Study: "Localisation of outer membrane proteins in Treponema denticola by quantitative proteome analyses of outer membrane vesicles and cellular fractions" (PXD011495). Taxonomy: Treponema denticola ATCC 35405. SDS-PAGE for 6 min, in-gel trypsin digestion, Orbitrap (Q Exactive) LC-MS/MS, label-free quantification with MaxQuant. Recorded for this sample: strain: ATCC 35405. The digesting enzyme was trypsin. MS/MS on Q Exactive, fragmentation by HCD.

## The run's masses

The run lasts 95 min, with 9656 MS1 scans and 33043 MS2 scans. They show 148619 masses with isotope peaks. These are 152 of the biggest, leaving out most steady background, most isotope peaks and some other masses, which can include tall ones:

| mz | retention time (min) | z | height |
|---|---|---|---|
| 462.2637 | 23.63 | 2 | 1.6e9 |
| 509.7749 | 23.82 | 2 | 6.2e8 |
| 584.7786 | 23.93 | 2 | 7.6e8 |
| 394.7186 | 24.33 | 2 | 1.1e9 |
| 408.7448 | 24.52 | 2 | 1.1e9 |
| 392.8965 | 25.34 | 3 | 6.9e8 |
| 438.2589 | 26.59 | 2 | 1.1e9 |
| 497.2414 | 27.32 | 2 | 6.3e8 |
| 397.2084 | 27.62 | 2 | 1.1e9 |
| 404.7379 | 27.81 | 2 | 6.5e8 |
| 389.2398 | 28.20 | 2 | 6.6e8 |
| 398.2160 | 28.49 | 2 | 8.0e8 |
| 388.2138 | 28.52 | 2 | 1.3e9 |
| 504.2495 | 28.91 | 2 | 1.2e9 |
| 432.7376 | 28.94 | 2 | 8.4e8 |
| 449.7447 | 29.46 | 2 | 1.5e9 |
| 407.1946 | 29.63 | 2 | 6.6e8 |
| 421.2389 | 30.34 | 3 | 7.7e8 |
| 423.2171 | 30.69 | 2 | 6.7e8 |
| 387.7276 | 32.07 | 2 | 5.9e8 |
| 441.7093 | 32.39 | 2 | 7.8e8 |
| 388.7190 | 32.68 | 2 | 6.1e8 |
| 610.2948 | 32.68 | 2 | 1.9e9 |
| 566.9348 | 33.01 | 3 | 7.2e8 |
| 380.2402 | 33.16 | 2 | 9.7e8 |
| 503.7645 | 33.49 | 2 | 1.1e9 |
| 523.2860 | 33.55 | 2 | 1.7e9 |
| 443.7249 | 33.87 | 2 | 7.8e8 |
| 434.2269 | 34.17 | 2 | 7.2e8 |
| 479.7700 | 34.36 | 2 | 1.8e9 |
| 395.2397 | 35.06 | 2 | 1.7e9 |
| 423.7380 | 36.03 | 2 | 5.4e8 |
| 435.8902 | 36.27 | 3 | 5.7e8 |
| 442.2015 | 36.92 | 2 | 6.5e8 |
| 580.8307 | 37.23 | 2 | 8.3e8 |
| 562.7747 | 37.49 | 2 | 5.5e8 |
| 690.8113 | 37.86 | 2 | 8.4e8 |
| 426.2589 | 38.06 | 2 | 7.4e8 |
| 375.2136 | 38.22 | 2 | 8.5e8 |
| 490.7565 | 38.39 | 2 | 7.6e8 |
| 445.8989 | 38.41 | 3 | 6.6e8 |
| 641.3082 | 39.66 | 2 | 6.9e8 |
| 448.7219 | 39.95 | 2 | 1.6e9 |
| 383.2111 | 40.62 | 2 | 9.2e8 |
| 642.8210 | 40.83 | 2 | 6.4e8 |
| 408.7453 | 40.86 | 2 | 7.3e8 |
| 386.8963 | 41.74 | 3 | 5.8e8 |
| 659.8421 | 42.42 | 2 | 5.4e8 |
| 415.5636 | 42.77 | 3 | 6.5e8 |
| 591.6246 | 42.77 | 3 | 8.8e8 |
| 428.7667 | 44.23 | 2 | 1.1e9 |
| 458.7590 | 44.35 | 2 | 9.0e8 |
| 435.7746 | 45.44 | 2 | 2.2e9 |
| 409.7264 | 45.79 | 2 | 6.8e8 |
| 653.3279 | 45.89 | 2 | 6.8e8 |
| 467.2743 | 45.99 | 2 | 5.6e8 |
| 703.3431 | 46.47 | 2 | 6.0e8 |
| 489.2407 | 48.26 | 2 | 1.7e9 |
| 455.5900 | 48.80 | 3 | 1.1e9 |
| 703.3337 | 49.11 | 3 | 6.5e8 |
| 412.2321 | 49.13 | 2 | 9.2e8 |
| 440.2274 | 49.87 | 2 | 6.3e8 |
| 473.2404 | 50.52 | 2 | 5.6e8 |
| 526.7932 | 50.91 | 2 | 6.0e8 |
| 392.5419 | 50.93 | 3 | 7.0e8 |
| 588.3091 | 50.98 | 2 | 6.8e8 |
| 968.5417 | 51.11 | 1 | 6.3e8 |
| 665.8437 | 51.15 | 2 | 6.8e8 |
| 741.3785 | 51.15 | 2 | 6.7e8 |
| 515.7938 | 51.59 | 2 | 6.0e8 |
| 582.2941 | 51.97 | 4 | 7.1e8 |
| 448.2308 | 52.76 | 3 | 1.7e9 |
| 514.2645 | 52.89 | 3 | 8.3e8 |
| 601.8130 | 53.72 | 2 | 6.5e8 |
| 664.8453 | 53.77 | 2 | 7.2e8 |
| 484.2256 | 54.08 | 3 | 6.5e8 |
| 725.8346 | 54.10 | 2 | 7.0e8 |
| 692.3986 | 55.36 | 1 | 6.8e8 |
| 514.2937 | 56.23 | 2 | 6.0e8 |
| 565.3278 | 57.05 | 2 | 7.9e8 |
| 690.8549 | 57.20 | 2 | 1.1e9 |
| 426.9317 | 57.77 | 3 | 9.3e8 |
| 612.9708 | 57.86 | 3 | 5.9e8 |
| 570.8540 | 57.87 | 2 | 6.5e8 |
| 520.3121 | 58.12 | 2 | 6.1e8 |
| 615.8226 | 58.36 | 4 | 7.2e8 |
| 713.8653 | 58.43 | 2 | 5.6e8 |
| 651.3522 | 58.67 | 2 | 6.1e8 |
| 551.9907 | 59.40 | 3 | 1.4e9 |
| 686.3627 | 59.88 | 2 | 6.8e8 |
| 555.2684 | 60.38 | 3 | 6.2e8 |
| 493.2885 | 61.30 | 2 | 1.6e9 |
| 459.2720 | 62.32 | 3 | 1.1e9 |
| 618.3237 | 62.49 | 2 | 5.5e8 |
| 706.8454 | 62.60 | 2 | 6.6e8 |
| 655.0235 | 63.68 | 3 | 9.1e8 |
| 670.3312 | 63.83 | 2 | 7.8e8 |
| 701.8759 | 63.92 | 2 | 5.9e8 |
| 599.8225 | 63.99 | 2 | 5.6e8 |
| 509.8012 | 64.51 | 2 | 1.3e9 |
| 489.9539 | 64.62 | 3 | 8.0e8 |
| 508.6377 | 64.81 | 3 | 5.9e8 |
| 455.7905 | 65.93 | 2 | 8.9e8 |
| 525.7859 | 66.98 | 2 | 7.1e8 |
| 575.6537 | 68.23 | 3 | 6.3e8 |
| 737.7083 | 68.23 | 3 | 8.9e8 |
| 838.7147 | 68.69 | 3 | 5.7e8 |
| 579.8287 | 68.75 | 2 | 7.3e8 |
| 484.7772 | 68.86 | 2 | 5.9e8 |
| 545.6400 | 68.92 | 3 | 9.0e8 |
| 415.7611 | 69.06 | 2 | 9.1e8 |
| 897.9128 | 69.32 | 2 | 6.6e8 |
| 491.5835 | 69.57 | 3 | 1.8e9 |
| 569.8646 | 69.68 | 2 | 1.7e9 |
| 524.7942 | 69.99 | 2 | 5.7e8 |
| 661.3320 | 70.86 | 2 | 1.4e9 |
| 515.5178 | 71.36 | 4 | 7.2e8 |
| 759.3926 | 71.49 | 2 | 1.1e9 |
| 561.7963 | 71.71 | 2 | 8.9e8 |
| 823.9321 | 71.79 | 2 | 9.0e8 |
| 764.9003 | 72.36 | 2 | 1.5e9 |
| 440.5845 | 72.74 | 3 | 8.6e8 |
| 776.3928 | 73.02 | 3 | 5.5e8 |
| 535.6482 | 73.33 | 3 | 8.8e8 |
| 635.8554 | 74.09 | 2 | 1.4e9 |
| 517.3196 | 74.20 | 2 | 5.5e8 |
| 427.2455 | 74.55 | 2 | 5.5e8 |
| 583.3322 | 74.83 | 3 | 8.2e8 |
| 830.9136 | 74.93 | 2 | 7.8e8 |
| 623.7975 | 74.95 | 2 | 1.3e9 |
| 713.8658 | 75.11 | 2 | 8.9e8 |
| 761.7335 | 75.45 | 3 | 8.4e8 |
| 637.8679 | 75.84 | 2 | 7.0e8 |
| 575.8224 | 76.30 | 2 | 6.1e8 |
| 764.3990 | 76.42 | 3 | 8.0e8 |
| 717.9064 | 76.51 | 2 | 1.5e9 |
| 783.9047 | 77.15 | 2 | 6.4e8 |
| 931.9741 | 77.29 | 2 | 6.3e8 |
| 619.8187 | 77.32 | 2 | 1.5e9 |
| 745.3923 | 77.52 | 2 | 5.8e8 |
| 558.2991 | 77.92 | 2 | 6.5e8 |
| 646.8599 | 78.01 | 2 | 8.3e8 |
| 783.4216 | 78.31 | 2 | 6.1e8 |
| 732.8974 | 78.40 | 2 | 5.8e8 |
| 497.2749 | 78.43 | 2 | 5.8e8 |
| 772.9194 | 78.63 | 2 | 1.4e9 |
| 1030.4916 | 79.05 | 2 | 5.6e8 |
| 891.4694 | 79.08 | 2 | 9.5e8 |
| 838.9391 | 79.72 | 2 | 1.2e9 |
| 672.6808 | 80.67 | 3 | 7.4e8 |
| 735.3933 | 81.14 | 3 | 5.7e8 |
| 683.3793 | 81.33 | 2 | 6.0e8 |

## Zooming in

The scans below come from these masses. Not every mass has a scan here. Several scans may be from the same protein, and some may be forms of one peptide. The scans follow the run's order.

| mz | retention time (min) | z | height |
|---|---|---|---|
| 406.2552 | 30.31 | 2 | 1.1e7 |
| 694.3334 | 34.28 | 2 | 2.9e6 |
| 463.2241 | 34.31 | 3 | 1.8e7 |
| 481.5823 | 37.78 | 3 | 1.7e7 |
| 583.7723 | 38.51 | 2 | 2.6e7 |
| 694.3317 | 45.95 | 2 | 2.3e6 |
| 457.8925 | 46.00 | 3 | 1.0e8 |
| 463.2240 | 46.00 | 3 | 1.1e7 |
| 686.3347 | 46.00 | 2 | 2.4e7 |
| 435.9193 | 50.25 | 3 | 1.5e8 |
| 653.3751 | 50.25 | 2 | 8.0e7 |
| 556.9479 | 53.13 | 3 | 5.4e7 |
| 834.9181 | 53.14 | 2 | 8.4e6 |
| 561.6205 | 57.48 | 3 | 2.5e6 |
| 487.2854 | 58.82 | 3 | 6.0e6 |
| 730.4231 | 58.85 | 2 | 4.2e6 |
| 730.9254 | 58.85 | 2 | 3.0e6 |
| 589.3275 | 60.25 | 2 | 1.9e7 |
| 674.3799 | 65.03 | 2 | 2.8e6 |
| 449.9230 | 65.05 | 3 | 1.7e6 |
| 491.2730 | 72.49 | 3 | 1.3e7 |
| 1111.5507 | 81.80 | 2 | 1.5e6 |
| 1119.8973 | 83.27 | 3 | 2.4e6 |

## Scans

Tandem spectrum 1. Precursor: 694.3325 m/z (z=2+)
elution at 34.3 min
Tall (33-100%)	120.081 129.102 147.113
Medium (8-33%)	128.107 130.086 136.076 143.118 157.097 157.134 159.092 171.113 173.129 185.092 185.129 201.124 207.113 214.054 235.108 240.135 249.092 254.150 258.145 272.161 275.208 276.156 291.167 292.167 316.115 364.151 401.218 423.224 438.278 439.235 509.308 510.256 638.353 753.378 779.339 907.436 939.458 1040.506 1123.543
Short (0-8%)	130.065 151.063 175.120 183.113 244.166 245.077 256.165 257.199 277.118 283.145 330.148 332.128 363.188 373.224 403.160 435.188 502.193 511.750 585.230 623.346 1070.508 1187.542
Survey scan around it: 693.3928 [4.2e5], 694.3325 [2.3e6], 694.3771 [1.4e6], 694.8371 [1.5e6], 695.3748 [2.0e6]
Putative peptide: VTM[Oxidation]TWDEAYKK
Conf.: 99%
Protein: Malate dehydrogenase (TDE_2446, Q73JN6)
Interpreted peaks:
129.102 y1-H2O
130.086 y1-NH3
136.076 Y immonium
147.113 y1
159.092 W immonium
173.129 a2
183.113 b2-H2O
201.124 b2
257.199 y2-H2O
275.208 y2
316.115 internal DEA
330.148 b3-H2O
364.151 internal EAY
403.160 internal TWD
502.193 internal WDEA
509.308 y4
511.750 y8-H2O++
638.353 y5
753.378 y6
939.458 y7
1040.506 y8
1123.543 y9-CH4SO
1187.542 y9

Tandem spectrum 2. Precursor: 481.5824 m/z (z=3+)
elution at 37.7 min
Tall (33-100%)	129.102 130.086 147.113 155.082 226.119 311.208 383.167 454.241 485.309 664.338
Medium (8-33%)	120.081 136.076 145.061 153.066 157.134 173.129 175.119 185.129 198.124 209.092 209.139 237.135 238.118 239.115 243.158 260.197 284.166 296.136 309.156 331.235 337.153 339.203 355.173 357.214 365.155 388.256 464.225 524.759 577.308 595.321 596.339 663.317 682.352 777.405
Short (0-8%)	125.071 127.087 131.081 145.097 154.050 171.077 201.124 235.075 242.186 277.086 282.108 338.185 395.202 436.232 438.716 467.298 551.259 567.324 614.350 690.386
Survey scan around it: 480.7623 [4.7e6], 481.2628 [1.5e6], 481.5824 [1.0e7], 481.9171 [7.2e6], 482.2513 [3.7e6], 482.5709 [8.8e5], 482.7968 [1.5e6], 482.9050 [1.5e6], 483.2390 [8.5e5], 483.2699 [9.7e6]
Putative peptide: not identified

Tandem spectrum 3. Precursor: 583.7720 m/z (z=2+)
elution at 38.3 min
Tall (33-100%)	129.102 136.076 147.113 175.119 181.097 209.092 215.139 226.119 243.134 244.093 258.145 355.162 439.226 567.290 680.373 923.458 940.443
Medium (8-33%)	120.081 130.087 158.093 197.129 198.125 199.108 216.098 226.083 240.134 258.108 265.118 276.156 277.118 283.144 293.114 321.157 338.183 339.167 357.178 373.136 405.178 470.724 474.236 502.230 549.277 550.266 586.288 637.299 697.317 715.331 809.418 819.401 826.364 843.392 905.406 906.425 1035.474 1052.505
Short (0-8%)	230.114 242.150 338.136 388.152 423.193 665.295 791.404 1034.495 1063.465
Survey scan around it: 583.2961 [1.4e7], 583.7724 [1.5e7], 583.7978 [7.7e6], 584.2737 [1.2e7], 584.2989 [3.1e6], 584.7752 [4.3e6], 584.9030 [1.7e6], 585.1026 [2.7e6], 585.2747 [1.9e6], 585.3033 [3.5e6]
Putative peptide: EPPQEFYEK
Conf.: 99%
Protein: Malate dehydrogenase (TDE_2446, Q73JN6)
Interpreted peaks:
120.081 F immonium
129.102 y1-H2O
130.087 y1-NH3
136.076 Y immonium
147.113 y1
199.108 a2
209.092 b2-H2O
258.145 y2-H2O
276.156 y2
355.162 internal PQE
405.178 internal QEF
470.724 y7++
502.230 internal PQEF
586.288 y4
665.295 internal PQEFY
697.317 y5-H2O
715.331 y5
826.364 y6-NH3
843.392 y6
940.443 y7

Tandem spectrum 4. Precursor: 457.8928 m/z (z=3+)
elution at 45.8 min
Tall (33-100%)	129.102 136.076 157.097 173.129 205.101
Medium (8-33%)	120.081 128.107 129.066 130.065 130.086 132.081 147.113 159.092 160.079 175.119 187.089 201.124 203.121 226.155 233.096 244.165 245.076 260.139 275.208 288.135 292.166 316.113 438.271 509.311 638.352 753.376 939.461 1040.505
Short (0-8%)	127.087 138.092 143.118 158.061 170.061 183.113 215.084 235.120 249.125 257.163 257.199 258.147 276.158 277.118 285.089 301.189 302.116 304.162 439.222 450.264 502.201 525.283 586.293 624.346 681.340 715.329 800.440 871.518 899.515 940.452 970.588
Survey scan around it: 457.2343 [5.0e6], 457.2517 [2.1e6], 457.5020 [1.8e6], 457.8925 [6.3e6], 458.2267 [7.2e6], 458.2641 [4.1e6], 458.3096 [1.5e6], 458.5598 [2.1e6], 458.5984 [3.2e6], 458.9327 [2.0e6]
Against scan 1, this peptide measures about 15.99 Da lighter. Shared peaks include scan 1's b2, y1, y2, y4, y5, y6, y7 and y8.
Putative peptide: VTMTWDEAYKK
Conf.: 99%
Protein: Malate dehydrogenase (TDE_2446, Q73JN6)
Interpreted peaks:
129.102 y1-H2O
130.086 y1-NH3
136.076 Y immonium
147.113 y1
159.092 W immonium
173.129 a2
183.113 b2-H2O
201.124 b2
257.199 y2-H2O
275.208 y2
316.113 internal DEA
438.271 y3
509.311 y4
638.352 y5
753.376 y6
939.461 y7
1040.505 y8

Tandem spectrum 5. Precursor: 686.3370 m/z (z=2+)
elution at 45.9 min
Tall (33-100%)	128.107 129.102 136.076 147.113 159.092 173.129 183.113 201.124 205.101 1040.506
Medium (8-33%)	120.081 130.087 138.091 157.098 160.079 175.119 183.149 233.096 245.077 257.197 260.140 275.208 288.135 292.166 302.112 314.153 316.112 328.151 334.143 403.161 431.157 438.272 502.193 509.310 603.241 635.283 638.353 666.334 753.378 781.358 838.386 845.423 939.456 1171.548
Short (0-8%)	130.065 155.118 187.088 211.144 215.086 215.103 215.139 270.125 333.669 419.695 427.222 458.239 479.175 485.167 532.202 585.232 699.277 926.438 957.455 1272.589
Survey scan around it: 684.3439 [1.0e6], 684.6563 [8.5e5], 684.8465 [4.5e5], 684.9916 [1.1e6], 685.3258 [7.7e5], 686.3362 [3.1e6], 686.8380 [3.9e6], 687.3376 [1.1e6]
The same neutral mass as scan 4, in a different charge state and at about the same time. The peaks in common include scan 4's y1, y2, y3, y4, y5, y6, y7 and y8.
Putative peptide: VTMTWDEAYKK
Conf.: 99%
Protein: Malate dehydrogenase (TDE_2446, Q73JN6)
Interpreted peaks:
129.102 y1-H2O
130.087 y1-NH3
136.076 Y immonium
147.113 y1
159.092 W immonium
173.129 a2
183.113 b2-H2O
201.124 b2
205.101 internal TM-CO
215.086 internal TM-H2O
233.096 internal TM
245.077 internal DE
257.197 y2-H2O
260.140 internal TW-CO
270.125 internal TW-H2O
275.208 y2
288.135 internal TW
292.166 internal YK
302.112 internal WD
314.153 b3-H2O
316.112 internal DEA
334.143 internal TMT
403.161 internal TWD
431.157 internal WDE
438.272 y3
479.175 internal DEAY
502.193 internal WDEA
509.310 y4
532.202 internal TWDE
638.353 y5
753.378 y6
939.456 y7
1040.506 y8
1171.548 y9
1272.589 y10

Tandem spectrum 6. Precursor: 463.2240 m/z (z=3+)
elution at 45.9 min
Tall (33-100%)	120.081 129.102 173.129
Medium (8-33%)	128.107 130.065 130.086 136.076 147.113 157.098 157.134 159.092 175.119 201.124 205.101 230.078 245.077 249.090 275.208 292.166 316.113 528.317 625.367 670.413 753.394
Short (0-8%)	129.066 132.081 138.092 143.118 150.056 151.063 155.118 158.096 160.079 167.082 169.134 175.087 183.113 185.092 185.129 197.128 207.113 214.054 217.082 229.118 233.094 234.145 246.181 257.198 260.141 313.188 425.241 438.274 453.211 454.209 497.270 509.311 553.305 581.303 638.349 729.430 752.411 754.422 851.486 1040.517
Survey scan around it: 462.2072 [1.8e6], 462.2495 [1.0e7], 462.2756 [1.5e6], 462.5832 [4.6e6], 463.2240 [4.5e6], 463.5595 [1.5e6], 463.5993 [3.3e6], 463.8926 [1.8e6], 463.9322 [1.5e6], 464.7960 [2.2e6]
Same neutral mass as scan 1, in a different charge state, but 12 min later. Shared peaks include scan 1's b2, y1, y2, y4, y5 and y8.
Putative peptide: VTM[Oxidation]TWDEAYKK
Conf.: 99%
Protein: Malate dehydrogenase (TDE_2446, Q73JN6)
Interpreted peaks:
129.102 y1-H2O
130.086 y1-NH3
136.076 Y immonium
147.113 y1
159.092 W immonium
173.129 a2
183.113 b2-H2O
201.124 b2
257.198 y2-H2O
275.208 y2
316.113 internal DEA
438.274 y3
509.311 y4
638.349 y5
1040.517 y8

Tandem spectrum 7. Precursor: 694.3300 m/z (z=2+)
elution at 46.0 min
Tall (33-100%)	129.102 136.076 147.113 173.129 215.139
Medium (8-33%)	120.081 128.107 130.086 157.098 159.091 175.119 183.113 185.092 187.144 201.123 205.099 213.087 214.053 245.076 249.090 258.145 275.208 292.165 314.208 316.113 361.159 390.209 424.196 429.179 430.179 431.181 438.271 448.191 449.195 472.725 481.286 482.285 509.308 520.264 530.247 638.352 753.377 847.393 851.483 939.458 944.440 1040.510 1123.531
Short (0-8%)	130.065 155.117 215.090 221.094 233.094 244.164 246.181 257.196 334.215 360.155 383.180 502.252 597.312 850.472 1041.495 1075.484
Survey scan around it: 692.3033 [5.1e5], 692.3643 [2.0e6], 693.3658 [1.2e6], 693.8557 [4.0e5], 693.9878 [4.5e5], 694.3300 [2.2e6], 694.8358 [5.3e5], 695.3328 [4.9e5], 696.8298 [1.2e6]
Same neutral mass as scan 6, in a different charge state and at about the same time. Shared peaks include that scan's b2, y1, y2, y3, y4, y5 and y8.
Putative peptide: VTM[Oxidation]TWDEAYKK
Conf.: 99%
Protein: Malate dehydrogenase (TDE_2446, Q73JN6)
Interpreted peaks:
129.102 y1-H2O
130.086 y1-NH3
136.076 Y immonium
147.113 y1
159.091 W immonium
173.129 a2
183.113 b2-H2O
201.123 b2
257.196 y2-H2O
275.208 y2
316.113 internal DEA
438.271 y3
509.308 y4
638.352 y5
753.377 y6
939.458 y7
1040.510 y8

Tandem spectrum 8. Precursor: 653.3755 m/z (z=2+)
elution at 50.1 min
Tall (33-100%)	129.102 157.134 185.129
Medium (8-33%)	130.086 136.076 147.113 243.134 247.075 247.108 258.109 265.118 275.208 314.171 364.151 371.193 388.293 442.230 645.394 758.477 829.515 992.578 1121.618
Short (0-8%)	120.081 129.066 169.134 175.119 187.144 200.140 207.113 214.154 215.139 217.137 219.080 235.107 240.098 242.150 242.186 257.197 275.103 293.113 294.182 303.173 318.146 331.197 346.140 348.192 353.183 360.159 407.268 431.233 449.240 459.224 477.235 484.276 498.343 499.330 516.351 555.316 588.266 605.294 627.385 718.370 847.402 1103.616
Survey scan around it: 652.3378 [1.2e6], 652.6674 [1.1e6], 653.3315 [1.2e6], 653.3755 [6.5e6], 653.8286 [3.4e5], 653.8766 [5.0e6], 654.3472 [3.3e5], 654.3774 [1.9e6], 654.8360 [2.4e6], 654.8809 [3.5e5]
Putative peptide: ALEYAIEQIKK
Conf.: 99%
Protein: Malate dehydrogenase (TDE_2446, Q73JN6)
Interpreted peaks:
129.102 y1-H2O
130.086 y1-NH3
136.076 Y immonium
147.113 y1
157.134 a2
185.129 b2
207.113 internal YA-CO
214.154 internal QI-CO
215.139 internal LE-CO
235.107 internal YA
240.098 internal EQ-H2O
242.150 internal QI
242.186 internal IK
243.134 internal LE
257.197 y2-H2O
258.109 internal EQ
265.118 internal EY-CO
275.103 internal EY-H2O
275.208 y2
293.113 internal EY
314.171 b3
346.140 internal EYA-H2O
348.192 internal YAI
353.183 internal IEQ-H2O
364.151 internal EYA
371.193 internal IEQ
388.293 y3
442.230 internal AIEQ
449.240 a4
459.224 b4-H2O
477.235 b4
484.276 internal IEQI
498.343 y4-H2O
516.351 y4
627.385 y5-H2O
645.394 y5
758.477 y6
829.515 y7
992.578 y8
1103.616 y9-H2O
1121.618 y9

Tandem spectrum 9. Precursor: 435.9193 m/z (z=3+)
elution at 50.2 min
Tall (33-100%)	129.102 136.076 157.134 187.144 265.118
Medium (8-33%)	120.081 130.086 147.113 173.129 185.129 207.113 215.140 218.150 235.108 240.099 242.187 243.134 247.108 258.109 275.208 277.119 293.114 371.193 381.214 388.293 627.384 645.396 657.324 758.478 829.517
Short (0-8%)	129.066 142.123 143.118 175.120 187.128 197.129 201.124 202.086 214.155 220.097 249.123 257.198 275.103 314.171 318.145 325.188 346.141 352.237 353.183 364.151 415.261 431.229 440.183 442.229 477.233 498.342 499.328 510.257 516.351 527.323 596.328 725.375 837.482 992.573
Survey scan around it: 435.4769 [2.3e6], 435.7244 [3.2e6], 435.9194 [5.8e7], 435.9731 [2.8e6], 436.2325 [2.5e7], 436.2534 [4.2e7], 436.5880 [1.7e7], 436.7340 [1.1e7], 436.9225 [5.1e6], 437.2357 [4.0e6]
Same neutral mass as scan 8, in a different charge state and at about the same time. Recurring here: that scan's y1, y2, y3, y4, y5, y6, y7 and y8.
Putative peptide: ALEYAIEQIKK
Conf.: 99%
Protein: Malate dehydrogenase (TDE_2446, Q73JN6)
Interpreted peaks:
129.102 y1-H2O
130.086 y1-NH3
136.076 Y immonium
147.113 y1
157.134 a2
185.129 b2
207.113 internal YA-CO
215.140 internal LE-CO
235.108 internal YA
240.099 internal EQ-H2O
242.187 internal IK
243.134 internal LE
257.198 y2-H2O
258.109 internal EQ
265.118 internal EY-CO
275.103 internal EY-H2O
275.208 y2
293.114 internal EY
314.171 b3
346.141 internal EYA-H2O
353.183 internal IEQ-H2O
364.151 internal EYA
371.193 internal IEQ
388.293 y3
415.261 y7++
442.229 internal AIEQ
477.233 b4
498.342 y4-H2O
499.328 y4-NH3
516.351 y4
627.384 y5-H2O
645.396 y5
758.478 y6
829.517 y7
992.573 y8

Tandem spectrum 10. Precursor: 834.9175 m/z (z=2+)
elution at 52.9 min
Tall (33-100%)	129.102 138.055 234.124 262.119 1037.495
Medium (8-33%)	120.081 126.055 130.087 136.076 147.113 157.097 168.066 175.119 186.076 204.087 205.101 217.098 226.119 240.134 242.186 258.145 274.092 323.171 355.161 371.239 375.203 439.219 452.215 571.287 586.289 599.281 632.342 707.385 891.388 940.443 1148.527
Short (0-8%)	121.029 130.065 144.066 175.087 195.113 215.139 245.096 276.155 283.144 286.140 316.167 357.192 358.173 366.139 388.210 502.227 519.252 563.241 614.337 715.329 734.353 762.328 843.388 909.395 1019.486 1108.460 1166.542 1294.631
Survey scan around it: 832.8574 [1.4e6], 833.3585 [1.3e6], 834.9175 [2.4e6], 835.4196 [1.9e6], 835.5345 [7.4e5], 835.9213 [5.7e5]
Compared with scan 3, this peptide measures about 502.29 Da heavier. Shared peaks include that scan's y1, y2, y4, y5, y6 and y7.
Putative peptide: NFIKEPPQEFYEK
Conf.: 99%
Protein: Malate dehydrogenase (TDE_2446, Q73JN6)
Interpreted peaks:
120.081 F immonium
129.102 y1-H2O
130.087 y1-NH3
136.076 Y immonium
147.113 y1
195.113 internal PP
226.119 internal PQ
234.124 a2
242.186 internal IK
245.096 b2-NH3
258.145 y2-H2O
262.119 b2
276.155 y2
323.171 internal PPQ
355.161 internal PQE
357.192 b3-H2O
358.173 b3-NH3
375.203 b3
439.219 y3
452.215 internal EPPQ
502.227 internal PQEF
519.252 y8++
586.289 y4
599.281 internal PPQEF
632.342 b5
715.329 y5
843.388 y6
940.443 y7
1019.486 y8-H2O
1037.495 y8
1148.527 y9-H2O
1166.542 y9
1294.631 y10

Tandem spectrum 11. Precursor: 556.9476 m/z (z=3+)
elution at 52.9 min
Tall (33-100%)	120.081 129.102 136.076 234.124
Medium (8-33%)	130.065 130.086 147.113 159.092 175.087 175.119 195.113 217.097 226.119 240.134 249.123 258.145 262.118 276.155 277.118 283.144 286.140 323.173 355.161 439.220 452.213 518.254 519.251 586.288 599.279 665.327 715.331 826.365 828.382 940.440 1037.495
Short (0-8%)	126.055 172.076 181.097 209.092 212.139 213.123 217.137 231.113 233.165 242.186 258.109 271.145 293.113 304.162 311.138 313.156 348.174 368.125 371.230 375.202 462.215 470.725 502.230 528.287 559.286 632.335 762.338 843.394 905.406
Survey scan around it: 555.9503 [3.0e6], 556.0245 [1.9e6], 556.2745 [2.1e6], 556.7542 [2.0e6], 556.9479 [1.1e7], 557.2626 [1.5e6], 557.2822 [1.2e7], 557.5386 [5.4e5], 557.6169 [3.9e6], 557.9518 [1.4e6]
Same neutral mass as scan 10, at another charge and at about the same time. Shared peaks include that scan's y2, y3, y4, y5, y6, y7, y8 and y8++.
Putative peptide: NFIKEPPQEFYEK
Conf.: 99%
Protein: Malate dehydrogenase (TDE_2446, Q73JN6)
Interpreted peaks:
120.081 F immonium
129.102 y1-H2O
130.086 y1-NH3
136.076 Y immonium
147.113 y1
195.113 internal PP
226.119 internal PQ
234.124 a2
242.186 internal IK
249.123 internal EF-CO
258.109 internal QE
258.145 y2-H2O
262.118 b2
276.155 y2
277.118 internal EF
283.144 internal FY-CO
293.113 internal YE
311.138 internal FY
323.173 internal PPQ
355.161 internal PQE
371.230 internal IKE
375.202 b3
439.220 y3
452.213 internal EPPQ
462.215 y7-NH3++
470.725 y7++
502.230 internal PQEF
519.251 y8++
586.288 y4
599.279 internal PPQEF
632.335 b5
715.331 y5
826.365 y6-NH3
843.394 y6
940.440 y7
1037.495 y8

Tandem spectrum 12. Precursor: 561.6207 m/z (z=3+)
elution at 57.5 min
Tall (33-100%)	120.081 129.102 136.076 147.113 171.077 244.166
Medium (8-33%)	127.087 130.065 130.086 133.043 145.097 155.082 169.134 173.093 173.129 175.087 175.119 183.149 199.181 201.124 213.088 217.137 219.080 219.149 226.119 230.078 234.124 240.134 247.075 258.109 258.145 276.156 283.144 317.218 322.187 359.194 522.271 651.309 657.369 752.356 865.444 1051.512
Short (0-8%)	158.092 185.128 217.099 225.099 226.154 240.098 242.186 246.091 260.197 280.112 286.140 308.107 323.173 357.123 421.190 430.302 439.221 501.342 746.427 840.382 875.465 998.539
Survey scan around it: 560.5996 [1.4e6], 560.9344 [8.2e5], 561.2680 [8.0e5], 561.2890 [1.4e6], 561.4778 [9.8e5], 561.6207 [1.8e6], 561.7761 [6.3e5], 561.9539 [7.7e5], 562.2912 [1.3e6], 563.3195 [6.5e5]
Putative peptide: NFIKEPPQE[Methyl]FYEK
Conf.: 35%
Protein: Malate dehydrogenase (TDE_2446, Q73JN6), if the peptide is right
Interpreted peaks:
120.081 F immonium
129.102 y1-H2O
130.086 y1-NH3
136.076 Y immonium
147.113 y1
234.124 a2
258.145 y2-H2O
276.156 y2
323.173 internal PPQ
439.221 y3
840.382 y6-NH3
1051.512 y8

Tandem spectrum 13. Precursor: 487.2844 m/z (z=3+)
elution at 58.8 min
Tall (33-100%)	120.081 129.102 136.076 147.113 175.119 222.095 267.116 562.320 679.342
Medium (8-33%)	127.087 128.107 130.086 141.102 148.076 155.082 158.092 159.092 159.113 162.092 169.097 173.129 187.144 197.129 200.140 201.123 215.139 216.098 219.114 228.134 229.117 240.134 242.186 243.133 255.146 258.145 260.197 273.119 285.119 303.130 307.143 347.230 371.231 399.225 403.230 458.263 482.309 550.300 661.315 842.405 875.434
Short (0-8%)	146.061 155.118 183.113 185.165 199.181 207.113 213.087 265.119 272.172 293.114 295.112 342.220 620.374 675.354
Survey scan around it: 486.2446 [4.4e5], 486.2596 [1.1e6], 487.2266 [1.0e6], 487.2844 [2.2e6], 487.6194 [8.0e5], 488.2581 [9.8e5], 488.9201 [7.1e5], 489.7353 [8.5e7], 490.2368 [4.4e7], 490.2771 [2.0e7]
Putative peptide: IKEIIDSVSQSLK
Conf.: 99%
Protein: Immunity protein 53 (TDE_0561, Q73Q82)
Interpreted peaks:
129.102 y1-H2O
130.086 y1-NH3
147.113 y1
242.186 b2
260.197 y2
347.230 y3
371.231 b3
458.263 y4-NH3
562.320 y5

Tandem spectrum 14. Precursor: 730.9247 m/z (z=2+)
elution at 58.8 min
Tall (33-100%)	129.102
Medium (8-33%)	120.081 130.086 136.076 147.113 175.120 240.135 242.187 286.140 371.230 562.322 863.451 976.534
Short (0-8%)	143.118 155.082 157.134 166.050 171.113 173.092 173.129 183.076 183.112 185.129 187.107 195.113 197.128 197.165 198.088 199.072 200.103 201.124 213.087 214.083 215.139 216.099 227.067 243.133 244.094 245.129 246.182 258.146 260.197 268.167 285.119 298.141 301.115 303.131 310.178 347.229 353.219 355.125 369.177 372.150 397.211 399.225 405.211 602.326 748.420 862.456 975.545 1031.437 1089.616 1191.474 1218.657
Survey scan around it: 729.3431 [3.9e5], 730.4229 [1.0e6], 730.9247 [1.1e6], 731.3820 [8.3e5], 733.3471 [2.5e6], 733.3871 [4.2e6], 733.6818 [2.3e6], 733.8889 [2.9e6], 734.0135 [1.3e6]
Putative peptide: IKEIIDSVSQSLK with an M+1 precursor
Conf.: 99%
Protein: Immunity protein 53 (TDE_0561, Q73Q82)
Interpreted peaks:
129.102 y1-H2O
130.086 y1-NH3
147.113 y1
242.187 b2
260.197 y2
285.119 internal SQS-H2O
303.131 internal SQS
347.229 y3
353.219 b3-H2O
371.230 b3
562.322 y5
748.420 y7
863.451 y8
976.534 y9
1089.616 y10
1218.657 y11

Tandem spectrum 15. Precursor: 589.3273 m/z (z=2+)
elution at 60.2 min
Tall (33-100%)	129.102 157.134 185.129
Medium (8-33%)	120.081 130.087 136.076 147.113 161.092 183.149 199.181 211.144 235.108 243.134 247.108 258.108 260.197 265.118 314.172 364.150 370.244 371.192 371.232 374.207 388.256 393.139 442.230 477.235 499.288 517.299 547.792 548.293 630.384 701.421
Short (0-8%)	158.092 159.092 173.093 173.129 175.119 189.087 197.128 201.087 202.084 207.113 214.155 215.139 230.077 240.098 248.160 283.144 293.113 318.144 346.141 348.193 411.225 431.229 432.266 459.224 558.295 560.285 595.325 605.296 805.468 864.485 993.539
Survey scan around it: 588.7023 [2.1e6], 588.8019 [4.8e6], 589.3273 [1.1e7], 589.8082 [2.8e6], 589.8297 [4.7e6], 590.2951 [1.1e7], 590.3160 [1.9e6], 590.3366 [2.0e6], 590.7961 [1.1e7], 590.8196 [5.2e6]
Against scan 9, this peptide measures about 128.10 Da lighter. Recurring here: scan 9's b2, b3, b4 and y1. Shifted by that mass: scan 9's y3 to 260.197 (y2 here), y4 to 388.256 (y3 here), y5 to 517.299 (y4 here), y6 to 630.384 (y5 here), y7 to 701.421 (y6 here).
Putative peptide: ALEYAIEQIK
Conf.: 99%
Protein: Malate dehydrogenase (TDE_2446, Q73JN6)
Interpreted peaks:
129.102 y1-H2O
130.087 y1-NH3
136.076 Y immonium
147.113 y1
157.134 a2
185.129 b2
207.113 internal YA-CO
215.139 internal LE-CO
235.108 internal YA
240.098 internal EQ-H2O
243.134 internal LE
258.108 internal EQ
260.197 y2
265.118 internal EY-CO
293.113 internal EY
314.172 b3
346.141 internal EYA-H2O
348.193 internal YAI
364.150 internal EYA
370.244 y3-H2O
371.192 internal IEQ
371.232 y3-NH3
388.256 y3
442.230 internal AIEQ
459.224 b4-H2O
477.235 b4
499.288 y4-H2O
517.299 y4
630.384 y5
701.421 y6
864.485 y7

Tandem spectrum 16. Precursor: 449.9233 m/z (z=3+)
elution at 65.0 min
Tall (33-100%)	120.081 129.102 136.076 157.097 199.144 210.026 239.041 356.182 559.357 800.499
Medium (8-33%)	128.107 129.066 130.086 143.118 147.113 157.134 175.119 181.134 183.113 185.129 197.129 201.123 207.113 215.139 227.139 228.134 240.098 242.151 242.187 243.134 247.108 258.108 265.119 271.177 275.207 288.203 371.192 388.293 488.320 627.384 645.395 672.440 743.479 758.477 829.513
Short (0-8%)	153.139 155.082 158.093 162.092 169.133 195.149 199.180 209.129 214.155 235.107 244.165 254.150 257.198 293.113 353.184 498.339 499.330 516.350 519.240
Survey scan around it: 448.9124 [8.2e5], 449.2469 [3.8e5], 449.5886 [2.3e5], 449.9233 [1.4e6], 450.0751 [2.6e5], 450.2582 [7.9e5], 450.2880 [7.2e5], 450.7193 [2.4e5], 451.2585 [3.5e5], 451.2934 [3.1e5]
Compared with scan 8, this peptide measures about 42.01 Da heavier. Shared peaks include scan 8's y1, y2, y3, y4, y5, y6 and y7. Moved by the same mass: scan 8's b2 to 227.139, b3 to 356.182, b4 to 519.240.
Putative peptide: [Acetyl]-ALEYAIEQIKK
Conf.: 85%
Protein: Malate dehydrogenase (TDE_2446, Q73JN6)
Interpreted peaks:
129.102 y1-H2O
130.086 y1-NH3
136.076 Y immonium
147.113 y1
199.144 a2
209.129 b2-H2O
227.139 b2
257.198 y2-H2O
275.207 y2
353.184 internal IEQ-H2O
356.182 b3
371.192 internal IEQ
388.293 y3
498.339 y4-H2O
499.330 y4-NH3
516.350 y4
519.240 b4
627.384 y5-H2O
645.395 y5
758.477 y6
829.513 y7

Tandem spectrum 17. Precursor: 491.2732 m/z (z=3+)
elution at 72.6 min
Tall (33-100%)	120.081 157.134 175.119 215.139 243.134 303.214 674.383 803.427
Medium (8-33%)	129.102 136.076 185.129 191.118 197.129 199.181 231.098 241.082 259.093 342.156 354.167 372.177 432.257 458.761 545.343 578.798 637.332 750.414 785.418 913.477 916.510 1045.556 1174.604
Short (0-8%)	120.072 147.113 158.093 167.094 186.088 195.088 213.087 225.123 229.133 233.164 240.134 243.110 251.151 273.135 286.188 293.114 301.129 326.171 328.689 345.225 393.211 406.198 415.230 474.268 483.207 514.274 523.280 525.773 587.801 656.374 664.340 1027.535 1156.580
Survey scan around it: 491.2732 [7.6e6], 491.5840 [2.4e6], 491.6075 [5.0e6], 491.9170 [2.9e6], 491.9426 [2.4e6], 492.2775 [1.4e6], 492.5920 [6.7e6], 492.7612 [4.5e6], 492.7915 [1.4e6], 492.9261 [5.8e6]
Putative peptide: AIIEELEEIEKR
Conf.: 99%
Protein: Immunity protein 53 (TDE_0561, Q73Q82)
Interpreted peaks:
157.134 a2
158.093 y1-NH3
175.119 y1
185.129 b2
215.139 internal IE-CO
225.123 internal IE-H2O
231.098 internal EE-CO
241.082 internal EE-H2O
243.134 internal IE
259.093 internal EE
286.188 y2-NH3
303.214 y2
328.689 y5-H2O++
354.167 internal IEE-H2O
372.177 internal IEE
393.211 y6-H2O++
415.230 y3-NH3
432.257 y3
458.761 y7++
514.274 y8-H2O++
523.280 y8++
545.343 y4
578.798 y9-H2O++
587.801 y9++
656.374 y5-H2O
674.383 y5
785.418 y6-H2O
803.427 y6
916.510 y7
1027.535 y8-H2O
1045.556 y8
1156.580 y9-H2O
1174.604 y9
Probably mixed in: AFFGHYLYEVAR [z=3] - y3 345.225, y4 474.268, y5 637.332, y6 750.414, y7 913.477

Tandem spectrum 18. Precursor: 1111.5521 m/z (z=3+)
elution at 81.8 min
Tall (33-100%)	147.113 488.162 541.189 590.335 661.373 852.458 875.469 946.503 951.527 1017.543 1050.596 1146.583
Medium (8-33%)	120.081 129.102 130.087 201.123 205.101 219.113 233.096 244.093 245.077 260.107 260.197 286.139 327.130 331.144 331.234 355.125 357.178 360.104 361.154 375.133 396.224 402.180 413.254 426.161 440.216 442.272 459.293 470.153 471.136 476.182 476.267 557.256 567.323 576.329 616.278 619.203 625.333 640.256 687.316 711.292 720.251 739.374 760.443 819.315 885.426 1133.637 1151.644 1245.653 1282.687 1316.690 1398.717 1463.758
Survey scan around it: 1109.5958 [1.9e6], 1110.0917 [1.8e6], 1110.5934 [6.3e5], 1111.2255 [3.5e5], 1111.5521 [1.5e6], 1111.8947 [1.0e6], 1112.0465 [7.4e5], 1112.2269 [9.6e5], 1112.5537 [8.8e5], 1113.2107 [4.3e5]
Putative peptide: KGINPDNIVVTMQDEDVFAVEAADVAMQAIK with an M+1 precursor
Conf.: 60%
Runners-up: KGINPDNIVVTMQ[Deamidated]DEDVFAVEAADVAMQAIK (30%)
The 1 Da shift has two readings: isotope or deamidation.
Protein: Malate dehydrogenase (TDE_2446, Q73JN6)
Interpreted peaks (top candidate):
120.081 F immonium
129.102 y1-H2O
130.087 y1-NH3
147.113 y1
201.123 internal VT
205.101 internal TM-CO
219.113 internal FA
233.096 internal TM
244.093 internal QD
245.077 internal DE
260.107 internal MQ
260.197 y2
286.139 internal ADV
327.130 internal NPD
331.144 internal AMQ
331.234 y3
357.178 internal AADV
360.104 internal DED
361.154 internal TMQ
375.133 internal MQD
396.224 b4-NH3
402.180 internal AMQA
413.254 b4
440.216 internal INPD
459.293 y4
476.182 internal TMQD
476.267 b9++
488.162 internal QDED
567.323 b11-H2O++
576.329 b11++
590.335 y5
625.333 b6
661.373 y6
739.374 b7
760.443 y7
852.458 b8
875.469 y8
885.426 b16++
946.503 y9
951.527 b9
1017.543 y10
1050.596 b10
1133.637 b11-H2O
1146.583 y11
1151.644 b11
1245.653 y12
1282.687 b12
1316.690 y13
1463.758 y14

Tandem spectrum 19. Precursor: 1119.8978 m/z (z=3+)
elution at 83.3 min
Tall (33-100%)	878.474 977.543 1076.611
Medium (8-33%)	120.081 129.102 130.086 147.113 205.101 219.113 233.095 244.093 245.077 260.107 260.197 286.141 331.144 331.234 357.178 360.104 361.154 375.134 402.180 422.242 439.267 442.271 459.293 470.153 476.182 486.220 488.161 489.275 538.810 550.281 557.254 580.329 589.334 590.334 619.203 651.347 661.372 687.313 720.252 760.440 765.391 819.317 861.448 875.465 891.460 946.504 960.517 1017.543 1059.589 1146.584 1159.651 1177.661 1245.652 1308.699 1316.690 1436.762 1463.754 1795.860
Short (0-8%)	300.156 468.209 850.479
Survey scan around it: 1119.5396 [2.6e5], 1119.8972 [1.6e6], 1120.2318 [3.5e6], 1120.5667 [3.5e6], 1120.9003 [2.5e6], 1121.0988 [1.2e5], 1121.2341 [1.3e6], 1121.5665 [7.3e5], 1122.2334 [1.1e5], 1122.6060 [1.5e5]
Putative peptide: [Delta:H(2)C(2)]-KGINPDNIVVTMQDEDVFAVEAADVAMQAIK
Conf.: 85%
Protein: Malate dehydrogenase (TDE_2446, Q73JN6)
Interpreted peaks:
120.081 F immonium
129.102 y1-H2O
130.086 y1-NH3
147.113 y1
205.101 internal TM-CO
219.113 internal FA
233.095 internal TM
244.093 internal QD
245.077 internal DE
260.107 internal MQ
260.197 y2
286.141 internal ADV
300.156 internal AVE
331.144 internal AMQ
331.234 y3
357.178 internal AADV
360.104 internal DED
361.154 internal TMQ
375.134 internal MQD
402.180 internal AMQA
422.242 b4-NH3
439.267 b4
442.271 y4-NH3
459.293 y4
476.182 internal TMQD
488.161 internal QDED
489.275 b9++
538.810 b10++
580.329 b11-H2O++
589.334 b11++
590.334 y5
651.347 b6
661.372 y6
760.440 y7
765.391 b7
850.479 a8
861.448 b8-NH3
875.465 y8
878.474 b8
946.504 y9
960.517 b9-NH3
977.543 b9
1017.543 y10
1059.589 b10-NH3
1076.611 b10
1146.584 y11
1159.651 b11-H2O
1177.661 b11
1245.652 y12
1308.699 b12
1316.690 y13
1436.762 b13
1463.754 y14
1795.860 b16

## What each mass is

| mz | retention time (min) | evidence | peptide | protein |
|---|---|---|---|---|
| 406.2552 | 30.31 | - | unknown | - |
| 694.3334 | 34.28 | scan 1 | VTM[Oxidation]TWDEAYKK | Malate dehydrogenase (Q73JN6) |
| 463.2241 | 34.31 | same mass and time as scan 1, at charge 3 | VTM[Oxidation]TWDEAYKK | Malate dehydrogenase (Q73JN6) |
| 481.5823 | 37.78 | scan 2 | unknown | - |
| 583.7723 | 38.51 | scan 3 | EPPQEFYEK | Malate dehydrogenase (Q73JN6) |
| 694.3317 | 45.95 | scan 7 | VTM[Oxidation]TWDEAYKK | Malate dehydrogenase (Q73JN6) |
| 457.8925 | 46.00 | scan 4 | VTMTWDEAYKK | Malate dehydrogenase (Q73JN6) |
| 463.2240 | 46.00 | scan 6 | VTM[Oxidation]TWDEAYKK | Malate dehydrogenase (Q73JN6) |
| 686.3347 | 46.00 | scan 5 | VTMTWDEAYKK | Malate dehydrogenase (Q73JN6) |
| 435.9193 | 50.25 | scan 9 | ALEYAIEQIKK | Malate dehydrogenase (Q73JN6) |
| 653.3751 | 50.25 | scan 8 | ALEYAIEQIKK | Malate dehydrogenase (Q73JN6) |
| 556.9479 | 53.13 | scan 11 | NFIKEPPQEFYEK | Malate dehydrogenase (Q73JN6) |
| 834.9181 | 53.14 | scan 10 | NFIKEPPQEFYEK | Malate dehydrogenase (Q73JN6) |
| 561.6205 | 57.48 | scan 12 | NFIKEPPQE[Methyl]FYEK (only a guess) | Malate dehydrogenase (Q73JN6), if the peptide is right |
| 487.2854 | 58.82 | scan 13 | IKEIIDSVSQSLK | Immunity protein 53 (Q73Q82) |
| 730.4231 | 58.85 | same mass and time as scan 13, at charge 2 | IKEIIDSVSQSLK | Immunity protein 53 (Q73Q82) |
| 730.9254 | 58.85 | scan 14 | IKEIIDSVSQSLK with an M+1 precursor | Immunity protein 53 (Q73Q82) |
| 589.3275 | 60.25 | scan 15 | ALEYAIEQIK | Malate dehydrogenase (Q73JN6) |
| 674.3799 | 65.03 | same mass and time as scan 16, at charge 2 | [Acetyl]-ALEYAIEQIKK | Malate dehydrogenase (Q73JN6) |
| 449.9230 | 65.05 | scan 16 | [Acetyl]-ALEYAIEQIKK | Malate dehydrogenase (Q73JN6) |
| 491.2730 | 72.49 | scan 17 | AIIEELEEIEKR | Immunity protein 53 (Q73Q82) |
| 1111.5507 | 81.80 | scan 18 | KGINPDNIVVTMQDEDVFAVEAADVAMQAIK with an M+1 precursor (uncertain) | Malate dehydrogenase (Q73JN6) |
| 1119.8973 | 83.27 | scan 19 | [Delta:H(2)C(2)]-KGINPDNIVVTMQDEDVFAVEAADVAMQAIK | Malate dehydrogenase (Q73JN6) |

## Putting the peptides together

- Scans 1, 3, 4, 5, 6, 7, 8, 9, 10, 11, 15, 16, 18 and 19: 6 peptides of Malate dehydrogenase (TDE_2446, Q73JN6). These scans cover residues 400-430, 436-446 and 465-488 of its 491 residues. Scan 12 may belong here too.
- Scans 13, 14 and 17: 2 peptides of Immunity protein 53 (TDE_0561, Q73Q82). These scans cover residues 96-107 and 117-129 of its 132 residues.